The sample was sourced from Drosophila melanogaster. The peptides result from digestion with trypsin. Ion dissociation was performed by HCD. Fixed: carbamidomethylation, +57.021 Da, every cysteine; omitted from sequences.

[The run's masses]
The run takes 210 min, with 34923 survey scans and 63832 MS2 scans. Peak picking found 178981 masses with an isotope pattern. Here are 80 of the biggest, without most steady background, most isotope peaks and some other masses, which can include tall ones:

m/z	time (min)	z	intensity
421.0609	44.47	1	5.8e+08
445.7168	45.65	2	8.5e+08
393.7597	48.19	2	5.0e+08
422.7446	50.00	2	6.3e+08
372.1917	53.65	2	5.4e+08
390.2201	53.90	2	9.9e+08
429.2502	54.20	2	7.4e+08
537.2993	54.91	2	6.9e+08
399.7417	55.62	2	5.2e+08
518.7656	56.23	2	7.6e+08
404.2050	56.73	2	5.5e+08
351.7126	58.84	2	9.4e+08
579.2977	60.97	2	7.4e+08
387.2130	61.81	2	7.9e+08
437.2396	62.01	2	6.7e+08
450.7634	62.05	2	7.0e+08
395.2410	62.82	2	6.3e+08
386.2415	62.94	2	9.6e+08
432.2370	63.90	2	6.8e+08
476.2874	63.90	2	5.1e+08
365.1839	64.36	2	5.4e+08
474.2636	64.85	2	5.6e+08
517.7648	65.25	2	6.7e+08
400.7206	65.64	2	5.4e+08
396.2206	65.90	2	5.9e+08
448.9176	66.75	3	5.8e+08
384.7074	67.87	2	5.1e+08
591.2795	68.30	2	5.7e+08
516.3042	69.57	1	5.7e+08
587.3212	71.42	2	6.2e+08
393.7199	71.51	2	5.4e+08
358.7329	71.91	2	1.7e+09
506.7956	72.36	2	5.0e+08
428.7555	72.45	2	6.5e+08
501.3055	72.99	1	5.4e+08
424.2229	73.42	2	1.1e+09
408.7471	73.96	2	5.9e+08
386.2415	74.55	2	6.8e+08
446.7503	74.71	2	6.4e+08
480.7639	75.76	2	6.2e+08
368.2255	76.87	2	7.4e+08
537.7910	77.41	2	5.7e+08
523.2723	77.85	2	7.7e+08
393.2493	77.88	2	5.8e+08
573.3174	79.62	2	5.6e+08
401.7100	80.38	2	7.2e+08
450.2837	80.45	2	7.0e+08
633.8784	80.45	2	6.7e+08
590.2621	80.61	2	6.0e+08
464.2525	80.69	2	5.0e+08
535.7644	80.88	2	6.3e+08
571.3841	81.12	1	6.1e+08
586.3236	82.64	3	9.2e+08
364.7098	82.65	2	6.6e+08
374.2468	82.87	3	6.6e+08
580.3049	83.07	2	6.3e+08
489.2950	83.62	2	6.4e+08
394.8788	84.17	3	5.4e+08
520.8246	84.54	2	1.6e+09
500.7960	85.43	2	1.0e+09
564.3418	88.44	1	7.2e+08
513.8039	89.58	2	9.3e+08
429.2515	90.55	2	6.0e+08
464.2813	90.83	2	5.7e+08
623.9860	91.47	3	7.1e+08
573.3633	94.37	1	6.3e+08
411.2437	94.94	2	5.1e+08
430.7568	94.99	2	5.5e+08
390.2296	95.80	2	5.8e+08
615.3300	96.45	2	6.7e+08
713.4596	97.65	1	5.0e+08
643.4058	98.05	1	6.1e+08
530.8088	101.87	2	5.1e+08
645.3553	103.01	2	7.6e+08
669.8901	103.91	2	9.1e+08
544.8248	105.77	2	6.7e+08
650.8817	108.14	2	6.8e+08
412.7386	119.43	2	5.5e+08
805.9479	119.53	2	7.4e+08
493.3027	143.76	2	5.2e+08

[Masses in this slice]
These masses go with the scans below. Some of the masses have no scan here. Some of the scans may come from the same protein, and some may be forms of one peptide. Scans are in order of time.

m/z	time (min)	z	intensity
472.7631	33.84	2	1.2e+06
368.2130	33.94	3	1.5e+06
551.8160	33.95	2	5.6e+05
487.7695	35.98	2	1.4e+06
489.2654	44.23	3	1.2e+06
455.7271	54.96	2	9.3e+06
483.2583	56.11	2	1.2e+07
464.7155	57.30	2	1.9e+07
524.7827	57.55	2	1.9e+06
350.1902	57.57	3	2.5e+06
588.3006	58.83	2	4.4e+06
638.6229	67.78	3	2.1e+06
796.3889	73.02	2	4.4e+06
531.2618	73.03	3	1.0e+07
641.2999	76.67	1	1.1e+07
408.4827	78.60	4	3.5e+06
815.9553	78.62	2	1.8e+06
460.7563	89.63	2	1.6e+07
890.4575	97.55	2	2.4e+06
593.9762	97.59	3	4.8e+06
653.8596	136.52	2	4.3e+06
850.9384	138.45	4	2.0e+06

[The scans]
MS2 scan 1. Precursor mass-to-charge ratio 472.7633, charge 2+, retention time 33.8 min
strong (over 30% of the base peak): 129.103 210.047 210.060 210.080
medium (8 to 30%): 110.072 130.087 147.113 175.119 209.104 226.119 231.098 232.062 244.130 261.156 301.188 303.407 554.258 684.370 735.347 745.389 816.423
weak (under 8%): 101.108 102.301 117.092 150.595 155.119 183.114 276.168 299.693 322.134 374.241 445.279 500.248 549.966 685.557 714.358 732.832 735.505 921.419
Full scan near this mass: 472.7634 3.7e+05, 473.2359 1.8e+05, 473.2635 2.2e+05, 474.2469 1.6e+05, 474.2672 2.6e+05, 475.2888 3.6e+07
Fragment assignments: [(147.113, "y1"), (261.156, "y2"), (374.241, "y3"), (445.279, "y4"), (745.389, "y7"), (816.423, "y8"), (500.248, "b5"), (684.370, "b7"), (129.103, "y1-H2O"), (130.087, "y1-NH3"), (244.130, "y2-NH3"), (183.114, "b2-NH3"), (554.258, "b6-NH3"), (101.108, "a1")]
Putative peptide: KAANDAINK (0.99)
Source protein: GH20817p (Dmel\CG1648, Q7K2P3)

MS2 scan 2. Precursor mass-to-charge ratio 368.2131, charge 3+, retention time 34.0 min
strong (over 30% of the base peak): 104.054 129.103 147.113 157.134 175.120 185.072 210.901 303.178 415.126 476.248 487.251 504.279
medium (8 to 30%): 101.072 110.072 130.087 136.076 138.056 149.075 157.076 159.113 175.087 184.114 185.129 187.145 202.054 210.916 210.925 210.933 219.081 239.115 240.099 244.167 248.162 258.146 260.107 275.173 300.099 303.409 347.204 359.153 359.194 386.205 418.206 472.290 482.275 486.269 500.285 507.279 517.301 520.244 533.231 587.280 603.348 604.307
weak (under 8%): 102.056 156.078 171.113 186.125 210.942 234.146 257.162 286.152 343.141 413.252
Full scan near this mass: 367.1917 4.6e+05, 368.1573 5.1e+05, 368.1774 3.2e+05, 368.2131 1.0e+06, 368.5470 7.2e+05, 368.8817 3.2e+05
Fragment assignments: [(147.113, "y1"), (248.162, "y2"), (504.279, "y4"), (603.348, "y5"), (413.252, "b4"), (500.285, "b5"), (129.103, "y1-H2O"), (130.087, "y1-NH3"), (359.194, "y3-NH3"), (486.269, "y4-H2O"), (487.251, "y4-NH3"), (482.275, "b5-H2O"), (472.290, "a5"), (101.072, "imm Q")]
Putative peptide: KVGQSVQQTK (0.99)
Source protein: GH20817p (Dmel\CG1648, Q7K2P3)

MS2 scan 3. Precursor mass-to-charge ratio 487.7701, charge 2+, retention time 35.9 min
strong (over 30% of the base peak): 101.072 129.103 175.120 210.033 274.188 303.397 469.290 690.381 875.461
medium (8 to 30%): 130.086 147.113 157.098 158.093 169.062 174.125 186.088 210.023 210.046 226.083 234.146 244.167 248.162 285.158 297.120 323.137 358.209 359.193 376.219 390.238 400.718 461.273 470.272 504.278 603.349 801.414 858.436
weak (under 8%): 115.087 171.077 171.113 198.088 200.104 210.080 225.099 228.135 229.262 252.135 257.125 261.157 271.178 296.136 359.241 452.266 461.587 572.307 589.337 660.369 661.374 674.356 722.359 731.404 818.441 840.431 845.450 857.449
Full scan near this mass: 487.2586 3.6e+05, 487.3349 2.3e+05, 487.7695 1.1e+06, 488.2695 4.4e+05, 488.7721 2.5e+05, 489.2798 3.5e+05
Relative to scan 2, the neutral mass is about 128.09 Da lighter. Shared peaks include scan 2's y1, y2, y4 and y5. Moved by the same mass: scan 2's b4 to 285.158 (b3 here).
Fragment assignments: [(147.113, "y1"), (248.162, "y2"), (376.219, "y3"), (504.278, "y4"), (603.349, "y5"), (690.381, "y6"), (818.441, "y7"), (875.461, "y8"), (157.098, "b2"), (285.158, "b3"), (130.086, "y1-NH3"), (358.209, "y3-H2O"), (359.193, "y3-NH3"), (801.414, "y7-NH3"), (400.718, "y7-H2O++"), (857.449, "y8-H2O"), (858.436, "y8-NH3"), (129.103, "a2"), (101.072, "imm Q")]
Putative peptide: VGQSVQQTK (0.99)
Source protein: GH20817p (Dmel\CG1648, Q7K2P3)

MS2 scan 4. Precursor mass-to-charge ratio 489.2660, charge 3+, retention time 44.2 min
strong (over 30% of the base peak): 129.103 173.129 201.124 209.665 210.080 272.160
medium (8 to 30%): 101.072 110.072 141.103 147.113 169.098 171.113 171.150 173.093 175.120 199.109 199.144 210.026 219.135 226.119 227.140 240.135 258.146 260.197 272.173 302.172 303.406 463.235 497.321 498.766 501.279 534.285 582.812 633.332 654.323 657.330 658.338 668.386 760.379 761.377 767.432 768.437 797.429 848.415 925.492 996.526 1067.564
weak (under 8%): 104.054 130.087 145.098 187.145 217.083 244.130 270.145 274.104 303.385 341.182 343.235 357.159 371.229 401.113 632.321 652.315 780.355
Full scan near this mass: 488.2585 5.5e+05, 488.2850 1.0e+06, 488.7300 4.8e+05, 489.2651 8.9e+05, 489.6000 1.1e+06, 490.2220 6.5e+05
Fragment assignments: [(175.120, "y1"), (272.173, "y2"), (497.321, "y4"), (668.386, "y6"), (797.429, "y7"), (925.492, "y8"), (996.526, "y9"), (498.766, "y9++"), (1067.564, "y10"), (534.285, "y10++"), (582.812, "y11++"), (633.332, "y12++"), (201.124, "b2"), (302.172, "b3"), (173.129, "a2"), (240.135, "PAA internal"), (270.145, "TPA internal"), (341.182, "TPAA internal"), (101.072, "imm Q")]
Putative peptide: TVTPAAQEGNPKPR (0.99)
Source protein: Dihydroorotate dehydrogenase (quinone), mitochondrial (Dhod, P32748)

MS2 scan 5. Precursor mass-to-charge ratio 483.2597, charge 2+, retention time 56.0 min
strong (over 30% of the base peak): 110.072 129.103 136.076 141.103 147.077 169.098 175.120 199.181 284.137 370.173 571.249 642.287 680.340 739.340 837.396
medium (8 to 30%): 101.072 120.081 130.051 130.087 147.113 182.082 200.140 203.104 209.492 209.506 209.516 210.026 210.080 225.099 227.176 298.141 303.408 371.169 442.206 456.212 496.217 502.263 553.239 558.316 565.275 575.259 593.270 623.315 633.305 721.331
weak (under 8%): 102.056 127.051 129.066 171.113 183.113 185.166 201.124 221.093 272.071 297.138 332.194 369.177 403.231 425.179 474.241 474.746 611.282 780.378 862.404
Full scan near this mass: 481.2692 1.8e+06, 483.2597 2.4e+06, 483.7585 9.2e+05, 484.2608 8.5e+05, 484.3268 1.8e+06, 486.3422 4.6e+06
Fragment assignments: [(147.077, "y1"), (284.137, "y2"), (371.169, "y3"), (442.206, "y4"), (571.249, "y5"), (642.287, "y6"), (739.340, "y7"), (370.173, "y7++"), (227.176, "b2"), (129.066, "y1-H2O"), (130.051, "y1-NH3"), (425.179, "y4-NH3"), (553.239, "y5-H2O"), (721.331, "y7-H2O"), (199.181, "a2"), (474.746, "precursor-NH3++"), (141.103, "PA-CO internal"), (169.098, "PA internal"), (225.099, "SH internal"), (298.141, "PAE internal"), (369.177, "PAEA internal"), (456.212, "PAEAS internal"), (593.270, "PAEASH internal"), (101.072, "imm Q"), (102.056, "imm E"), (110.072, "imm H")]
Putative peptide: LLPAEASHQ (0.99)
Source protein: Dihydroorotate dehydrogenase (quinone), mitochondrial (Dhod, P32748)

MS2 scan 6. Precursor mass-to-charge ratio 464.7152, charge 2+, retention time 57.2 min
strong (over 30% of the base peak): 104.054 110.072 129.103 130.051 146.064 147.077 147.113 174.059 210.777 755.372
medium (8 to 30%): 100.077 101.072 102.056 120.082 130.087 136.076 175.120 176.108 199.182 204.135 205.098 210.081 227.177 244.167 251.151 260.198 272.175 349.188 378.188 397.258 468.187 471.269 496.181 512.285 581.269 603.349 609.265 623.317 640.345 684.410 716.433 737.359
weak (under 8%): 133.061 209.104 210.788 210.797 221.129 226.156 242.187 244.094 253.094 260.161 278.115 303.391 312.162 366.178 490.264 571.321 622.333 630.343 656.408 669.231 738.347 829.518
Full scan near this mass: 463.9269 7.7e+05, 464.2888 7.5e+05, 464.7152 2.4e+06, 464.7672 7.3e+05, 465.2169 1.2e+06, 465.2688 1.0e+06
Fragment assignments: [(147.113, "y1"), (260.198, "y2"), (397.258, "y3"), (512.285, "y4"), (640.345, "y5"), (755.372, "y6"), (378.188, "y6++"), (174.059, "b1"), (669.231, "b5"), (129.103, "y1-H2O"), (130.087, "y1-NH3"), (242.187, "y2-H2O"), (622.333, "y5-H2O"), (623.317, "y5-NH3"), (312.162, "y5-NH3++"), (737.359, "y6-H2O"), (738.347, "y6-NH3"), (146.064, "a1"), (244.094, "DQ internal"), (251.151, "HL internal"), (253.094, "DH internal"), (366.178, "DHL internal"), (496.181, "DQDH internal"), (101.072, "imm Q"), (104.054, "imm M"), (110.072, "imm H")]
Putative peptide: [+42.0106]-MDQDHLK (0.99)
Source protein: Dihydroorotate dehydrogenase (quinone), mitochondrial (Dhod, P32748)

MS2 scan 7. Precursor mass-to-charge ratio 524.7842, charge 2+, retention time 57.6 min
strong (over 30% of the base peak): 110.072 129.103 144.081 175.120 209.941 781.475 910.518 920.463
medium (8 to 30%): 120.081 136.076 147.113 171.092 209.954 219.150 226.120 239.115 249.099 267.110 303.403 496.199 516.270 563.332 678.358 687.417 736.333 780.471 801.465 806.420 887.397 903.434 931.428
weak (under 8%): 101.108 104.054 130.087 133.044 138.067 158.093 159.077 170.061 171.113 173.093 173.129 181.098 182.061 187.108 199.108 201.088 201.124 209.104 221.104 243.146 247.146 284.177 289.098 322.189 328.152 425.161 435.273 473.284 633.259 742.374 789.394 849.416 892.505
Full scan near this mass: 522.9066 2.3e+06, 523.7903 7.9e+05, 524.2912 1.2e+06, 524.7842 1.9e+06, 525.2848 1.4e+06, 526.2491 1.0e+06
Fragment assignments: [(175.120, "y1"), (322.189, "y2"), (435.273, "y3"), (563.332, "y4"), (678.358, "y5"), (806.420, "y6"), (920.463, "y7"), (243.146, "b2"), (158.093, "y1-NH3"), (789.394, "y6-NH3"), (903.434, "y7-NH3"), (226.120, "b2-NH3"), (101.108, "a1"), (516.270, "precursor-NH3++"), (120.081, "imm F")]
Putative peptide: KNQDQLFR (0.99)
Source protein: Dihydroorotate dehydrogenase (quinone), mitochondrial (Dhod, P32748)

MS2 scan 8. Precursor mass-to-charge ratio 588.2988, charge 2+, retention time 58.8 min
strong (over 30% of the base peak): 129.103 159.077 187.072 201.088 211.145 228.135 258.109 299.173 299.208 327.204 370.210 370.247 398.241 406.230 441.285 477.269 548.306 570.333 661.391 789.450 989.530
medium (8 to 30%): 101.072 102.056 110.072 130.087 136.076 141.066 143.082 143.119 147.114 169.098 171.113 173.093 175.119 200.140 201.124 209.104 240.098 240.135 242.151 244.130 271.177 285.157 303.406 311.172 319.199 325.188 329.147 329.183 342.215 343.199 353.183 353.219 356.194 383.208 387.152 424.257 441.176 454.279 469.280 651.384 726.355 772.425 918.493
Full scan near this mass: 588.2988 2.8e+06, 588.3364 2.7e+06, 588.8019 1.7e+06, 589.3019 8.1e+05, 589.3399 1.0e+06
Fragment assignments: [(147.114, "y1"), (319.199, "y3"), (406.230, "y4"), (477.269, "y5"), (548.306, "y6"), (661.391, "y7"), (789.450, "y8"), (918.493, "y9"), (989.530, "y10"), (187.072, "b2"), (258.109, "b3"), (387.152, "b4"), (129.103, "y1-H2O"), (130.087, "y1-NH3"), (200.140, "y2-H2O"), (201.124, "y2-NH3"), (772.425, "y8-NH3"), (240.098, "b3-H2O"), (159.077, "a2"), (329.147, "AEQ internal"), (343.199, "LAAS internal"), (101.072, "imm Q"), (102.056, "imm E")]
Putative peptide: GEAEQLAASTAK (0.99)
Source protein: GH20817p (Dmel\CG1648, Q7K2P3)

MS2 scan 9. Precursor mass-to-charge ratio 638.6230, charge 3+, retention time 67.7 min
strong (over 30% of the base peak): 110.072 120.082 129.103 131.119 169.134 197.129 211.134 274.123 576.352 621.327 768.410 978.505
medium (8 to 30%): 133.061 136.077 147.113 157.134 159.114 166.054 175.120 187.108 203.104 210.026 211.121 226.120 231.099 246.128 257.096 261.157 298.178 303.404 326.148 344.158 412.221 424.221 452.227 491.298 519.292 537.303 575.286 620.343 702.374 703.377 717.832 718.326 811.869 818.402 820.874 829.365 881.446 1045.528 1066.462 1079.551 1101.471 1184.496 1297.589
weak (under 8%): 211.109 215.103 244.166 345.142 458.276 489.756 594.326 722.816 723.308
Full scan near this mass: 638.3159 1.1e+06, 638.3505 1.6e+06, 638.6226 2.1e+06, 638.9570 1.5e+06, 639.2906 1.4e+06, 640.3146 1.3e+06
Fragment assignments: [(344.158, "y3"), (1066.462, "y9"), (722.816, "y12++"), (820.874, "y14++"), (274.123, "b2"), (326.148, "y3-H2O"), (811.869, "y14-H2O++"), (452.227, "b4-H2O"), (246.128, "a2"), (110.072, "imm H"), (136.077, "imm Y")]
Putative peptide: LCPVSQYHDDQNLHTS (0.80)
Source protein: Dihydroorotate dehydrogenase (quinone), mitochondrial (Dhod, P32748), if the peptide is right

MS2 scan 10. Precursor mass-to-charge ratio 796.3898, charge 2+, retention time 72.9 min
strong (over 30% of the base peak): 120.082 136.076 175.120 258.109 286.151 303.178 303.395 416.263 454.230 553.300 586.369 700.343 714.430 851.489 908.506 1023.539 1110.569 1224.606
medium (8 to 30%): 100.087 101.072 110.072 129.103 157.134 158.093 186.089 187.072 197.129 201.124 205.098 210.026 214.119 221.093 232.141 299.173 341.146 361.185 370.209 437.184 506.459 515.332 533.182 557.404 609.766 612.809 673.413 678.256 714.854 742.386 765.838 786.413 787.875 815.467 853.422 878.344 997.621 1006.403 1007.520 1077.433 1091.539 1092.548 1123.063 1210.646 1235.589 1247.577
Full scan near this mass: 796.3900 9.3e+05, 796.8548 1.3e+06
Fragment assignments: [(175.120, "y1"), (303.178, "y2"), (416.263, "y3"), (515.332, "y4"), (586.369, "y5"), (714.430, "y6"), (851.489, "y7"), (908.506, "y8"), (1023.539, "y9"), (1110.569, "y10"), (1224.606, "y11"), (612.809, "y11++"), (714.854, "y13++"), (221.093, "b2"), (878.344, "b8"), (1006.403, "b9"), (1077.433, "b10"), (158.093, "y1-NH3"), (286.151, "y2-NH3"), (1092.548, "y10-H2O"), (787.875, "precursor-NH3++"), (205.098, "GF internal"), (299.173, "QAV internal"), (101.072, "imm Q"), (110.072, "imm H"), (120.082, "imm F"), (136.076, "imm Y")]
Putative peptide: YGFNSDGHQAVLQR (0.99)
Source protein: Dihydroorotate dehydrogenase (quinone), mitochondrial (Dhod, P32748)

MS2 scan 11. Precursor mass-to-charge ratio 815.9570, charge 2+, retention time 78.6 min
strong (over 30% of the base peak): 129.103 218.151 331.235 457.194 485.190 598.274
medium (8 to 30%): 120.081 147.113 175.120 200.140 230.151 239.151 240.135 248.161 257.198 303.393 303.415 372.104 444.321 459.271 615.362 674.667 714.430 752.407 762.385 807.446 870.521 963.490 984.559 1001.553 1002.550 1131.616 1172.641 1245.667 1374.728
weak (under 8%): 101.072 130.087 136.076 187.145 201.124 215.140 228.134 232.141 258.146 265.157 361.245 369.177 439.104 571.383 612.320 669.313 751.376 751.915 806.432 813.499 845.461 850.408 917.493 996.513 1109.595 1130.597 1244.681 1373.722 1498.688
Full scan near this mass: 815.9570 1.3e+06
Fragment assignments: [(175.120, "y1"), (232.141, "y2"), (459.271, "y4"), (615.362, "y6"), (714.430, "y7"), (813.499, "y8"), (870.521, "y9"), (984.559, "y10"), (1131.616, "y11"), (1245.667, "y12"), (1374.728, "y13"), (751.915, "y14++"), (257.198, "b2"), (917.493, "b8"), (1172.641, "b11"), (807.446, "precursor-NH3++"), (120.081, "imm F")]
Putative peptide: KKENFNGVVGVNLGR (0.99)
Source protein: Dihydroorotate dehydrogenase (quinone), mitochondrial (Dhod, P32748)

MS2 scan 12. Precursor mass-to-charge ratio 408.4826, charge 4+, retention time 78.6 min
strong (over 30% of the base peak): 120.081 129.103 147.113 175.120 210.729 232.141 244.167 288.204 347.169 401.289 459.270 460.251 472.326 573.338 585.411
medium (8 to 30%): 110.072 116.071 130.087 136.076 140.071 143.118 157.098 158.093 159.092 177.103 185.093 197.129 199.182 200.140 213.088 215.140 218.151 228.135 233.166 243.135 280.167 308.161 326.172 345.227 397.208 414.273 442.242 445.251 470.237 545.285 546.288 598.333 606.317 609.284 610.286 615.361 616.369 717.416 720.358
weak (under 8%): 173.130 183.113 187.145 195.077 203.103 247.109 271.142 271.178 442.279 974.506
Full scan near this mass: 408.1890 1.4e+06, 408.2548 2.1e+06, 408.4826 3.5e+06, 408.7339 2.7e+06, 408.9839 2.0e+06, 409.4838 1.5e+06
Same neutral mass as scan 11, at another charge and at about the same time. The peaks in common include that scan's y1, y2, y4 and y6.
Fragment assignments: [(175.120, "y1"), (232.141, "y2"), (345.227, "y3"), (459.270, "y4"), (615.361, "y6"), (129.103, "b2++"), (158.093, "y1-NH3"), (442.242, "y4-NH3"), (598.333, "y6-NH3"), (271.142, "NGV internal"), (120.081, "imm F")]
Putative peptide: KKENFNGVVGVNLGR (0.90)
Source protein: Dihydroorotate dehydrogenase (quinone), mitochondrial (Dhod, P32748)

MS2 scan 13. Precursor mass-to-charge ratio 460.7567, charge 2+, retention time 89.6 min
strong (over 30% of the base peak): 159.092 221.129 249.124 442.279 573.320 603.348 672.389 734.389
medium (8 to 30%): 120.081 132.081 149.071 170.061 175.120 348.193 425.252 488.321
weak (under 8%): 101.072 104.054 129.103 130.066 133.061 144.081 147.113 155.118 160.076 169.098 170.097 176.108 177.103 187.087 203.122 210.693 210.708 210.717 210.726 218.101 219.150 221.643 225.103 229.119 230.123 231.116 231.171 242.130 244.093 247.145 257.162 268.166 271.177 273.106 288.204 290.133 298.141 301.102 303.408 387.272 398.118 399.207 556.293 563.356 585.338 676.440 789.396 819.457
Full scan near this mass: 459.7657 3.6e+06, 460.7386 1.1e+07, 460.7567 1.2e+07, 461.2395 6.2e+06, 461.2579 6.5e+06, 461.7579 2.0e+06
Fragment assignments: [(175.120, "y1"), (442.279, "y4"), (221.643, "y4++"), (573.320, "y5"), (672.389, "y6"), (819.457, "y7"), (249.124, "b2"), (348.193, "b3"), (257.162, "y2-NH3"), (425.252, "y4-NH3"), (556.293, "y5-NH3"), (231.116, "b2-H2O"), (221.129, "a2"), (169.098, "PA internal"), (219.150, "FV-CO internal"), (247.145, "FV internal"), (268.166, "PAV internal"), (399.207, "VMPA internal"), (104.054, "imm M"), (120.081, "imm F")]
Putative peptide: TFVMPAVR (0.99)
Source protein: Dihydroorotate dehydrogenase (quinone), mitochondrial (Dhod, P32748)

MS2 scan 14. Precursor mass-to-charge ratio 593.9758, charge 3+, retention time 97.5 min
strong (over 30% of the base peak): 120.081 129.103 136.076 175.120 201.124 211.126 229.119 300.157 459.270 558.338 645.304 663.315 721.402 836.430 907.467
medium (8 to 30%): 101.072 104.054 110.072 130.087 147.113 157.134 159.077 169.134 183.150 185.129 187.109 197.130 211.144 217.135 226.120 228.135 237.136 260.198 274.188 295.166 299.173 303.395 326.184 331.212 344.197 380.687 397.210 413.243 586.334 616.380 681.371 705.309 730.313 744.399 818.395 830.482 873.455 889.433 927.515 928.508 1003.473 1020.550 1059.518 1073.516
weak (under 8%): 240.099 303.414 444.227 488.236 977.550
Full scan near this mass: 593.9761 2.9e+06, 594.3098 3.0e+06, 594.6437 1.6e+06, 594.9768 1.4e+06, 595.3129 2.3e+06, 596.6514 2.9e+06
Fragment assignments: [(175.120, "y1"), (274.188, "y2"), (331.212, "y3"), (459.270, "y4"), (558.338, "y5"), (721.402, "y6"), (836.430, "y7"), (907.467, "y8"), (1020.550, "y9"), (344.197, "b3"), (663.315, "b6"), (380.687, "b7++"), (873.455, "b8"), (1059.518, "b10"), (226.120, "b2-NH3"), (326.184, "b3-H2O"), (645.304, "b6-H2O"), (157.134, "IA-CO internal"), (183.150, "PI-CO internal"), (185.129, "IA internal"), (211.144, "PI internal"), (228.135, "VQ internal"), (300.157, "IAD internal"), (397.210, "PIAD internal"), (101.072, "imm Q"), (104.054, "imm M"), (136.076, "imm Y")]
Putative peptide: NKTTMSPIADYVQGVR (0.98)
Source protein: Dihydroorotate dehydrogenase (quinone), mitochondrial (Dhod, P32748)

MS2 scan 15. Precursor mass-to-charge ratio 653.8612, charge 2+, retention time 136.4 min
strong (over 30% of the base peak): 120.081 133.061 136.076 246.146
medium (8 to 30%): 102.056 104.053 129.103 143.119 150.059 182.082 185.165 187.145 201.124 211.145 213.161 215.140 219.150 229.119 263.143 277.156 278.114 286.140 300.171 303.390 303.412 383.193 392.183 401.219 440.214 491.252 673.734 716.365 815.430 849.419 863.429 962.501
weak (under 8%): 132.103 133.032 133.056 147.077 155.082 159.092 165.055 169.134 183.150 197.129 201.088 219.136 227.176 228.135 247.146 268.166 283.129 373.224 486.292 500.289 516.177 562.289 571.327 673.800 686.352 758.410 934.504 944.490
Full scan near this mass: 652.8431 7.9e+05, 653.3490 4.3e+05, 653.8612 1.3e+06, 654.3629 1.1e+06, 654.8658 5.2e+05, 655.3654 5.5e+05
Fragment assignments: [(133.061, "y1"), (246.146, "y2"), (247.146, "b2"), (401.219, "b4"), (500.289, "b5"), (571.327, "b6"), (686.352, "b7"), (849.419, "b8"), (962.501, "b9"), (228.135, "y2-H2O"), (229.119, "y2-NH3"), (944.490, "b9-H2O"), (219.150, "a2"), (373.224, "a4"), (934.504, "a9"), (155.082, "GP internal"), (169.134, "PV-CO internal"), (185.165, "LV-CO internal"), (197.129, "PV internal"), (213.161, "LV internal"), (268.166, "PVA internal"), (277.156, "YL internal"), (286.140, "VAD internal"), (383.193, "PVAD internal"), (392.183, "DYL internal"), (491.252, "DYLV internal"), (120.081, "imm F"), (136.076, "imm Y")]
Putative peptide: VFGPVADYLVIN (0.99)
Source protein: Dihydroorotate dehydrogenase (quinone), mitochondrial (Dhod, P32748)

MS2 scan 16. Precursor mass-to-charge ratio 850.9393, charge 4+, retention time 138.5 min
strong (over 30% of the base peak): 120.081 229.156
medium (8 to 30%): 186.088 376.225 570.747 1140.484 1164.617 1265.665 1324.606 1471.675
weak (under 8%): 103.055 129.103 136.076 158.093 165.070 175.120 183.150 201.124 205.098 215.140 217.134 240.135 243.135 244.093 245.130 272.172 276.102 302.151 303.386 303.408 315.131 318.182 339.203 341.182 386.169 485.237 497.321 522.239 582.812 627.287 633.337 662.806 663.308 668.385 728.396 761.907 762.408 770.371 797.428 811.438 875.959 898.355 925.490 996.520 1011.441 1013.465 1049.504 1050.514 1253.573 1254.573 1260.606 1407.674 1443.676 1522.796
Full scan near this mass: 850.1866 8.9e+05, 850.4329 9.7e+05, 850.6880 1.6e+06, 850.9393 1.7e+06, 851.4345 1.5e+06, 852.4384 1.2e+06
Fragment assignments: [(175.120, "y1"), (272.172, "y2"), (497.321, "y4"), (668.385, "y6"), (797.428, "y7"), (925.490, "y8"), (996.520, "y9"), (1164.617, "y11"), (582.812, "y11++"), (1265.665, "y12"), (633.337, "y12++"), (1522.796, "y15"), (761.907, "y15++"), (811.438, "y16++"), (875.959, "y17++"), (186.088, "b2"), (315.131, "b3"), (386.169, "b4"), (485.237, "b5"), (770.371, "b8"), (1013.465, "b10"), (158.093, "a2"), (240.135, "PAA internal"), (318.182, "LGF internal"), (341.182, "TPAA internal"), (120.081, "imm F"), (762.408, "y15++ iso1")]
Putative peptide: NAEAVDGLQDLGFGFIEVGTVTPAAQEGNPKPR as its M+3 isotope (0.99)
Source protein: Dihydroorotate dehydrogenase (quinone), mitochondrial (Dhod, P32748)

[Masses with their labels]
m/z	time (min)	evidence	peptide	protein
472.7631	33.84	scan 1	KAANDAINK	GH20817p (Q7K2P3)
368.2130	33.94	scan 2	KVGQSVQQTK	GH20817p (Q7K2P3)
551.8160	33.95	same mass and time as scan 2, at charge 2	KVGQSVQQTK	GH20817p (Q7K2P3)
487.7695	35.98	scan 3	VGQSVQQTK	GH20817p (Q7K2P3)
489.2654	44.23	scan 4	TVTPAAQEGNPKPR	Dhod
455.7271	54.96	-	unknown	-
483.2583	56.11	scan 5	LLPAEASHQ	Dhod
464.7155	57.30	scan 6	[+42.0106]-MDQDHLK	Dhod
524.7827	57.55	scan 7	KNQDQLFR	Dhod
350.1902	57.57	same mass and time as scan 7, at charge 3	KNQDQLFR	Dhod
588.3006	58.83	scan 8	GEAEQLAASTAK	GH20817p (Q7K2P3)
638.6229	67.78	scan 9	LCPVSQYHDDQNLHTS (uncertain)	Dhod, if the peptide is right
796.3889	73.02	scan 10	YGFNSDGHQAVLQR	Dhod
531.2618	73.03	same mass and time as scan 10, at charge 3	YGFNSDGHQAVLQR	Dhod
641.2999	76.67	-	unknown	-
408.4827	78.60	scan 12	KKENFNGVVGVNLGR	Dhod
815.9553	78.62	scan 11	KKENFNGVVGVNLGR	Dhod
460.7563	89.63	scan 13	TFVMPAVR	Dhod
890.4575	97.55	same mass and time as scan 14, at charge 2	NKTTMSPIADYVQGVR	Dhod
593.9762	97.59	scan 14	NKTTMSPIADYVQGVR	Dhod
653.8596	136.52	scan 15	VFGPVADYLVIN	Dhod
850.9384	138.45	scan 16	NAEAVDGLQDLGFGFIEVGTVTPAAQEGNPKPR as its M+3 isotope	Dhod

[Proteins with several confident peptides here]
- Scans 1, 2, 3 and 8: 4 peptides of GH20817p (Dmel\CG1648, Q7K2P3). These scans cover residues 48-69 and 142-150 of its 230 residues.
- Scans 4, 5, 6, 7, 10, 11, 12, 13, 14, 15 and 16: 10 peptides of Dihydroorotate dehydrogenase (quinone), mitochondrial (Dhod, P32748). These scans cover residues 1-7, 40-64, 108-140, 154-167 and 173-215 of its 405 residues. Scan 9 may belong here too.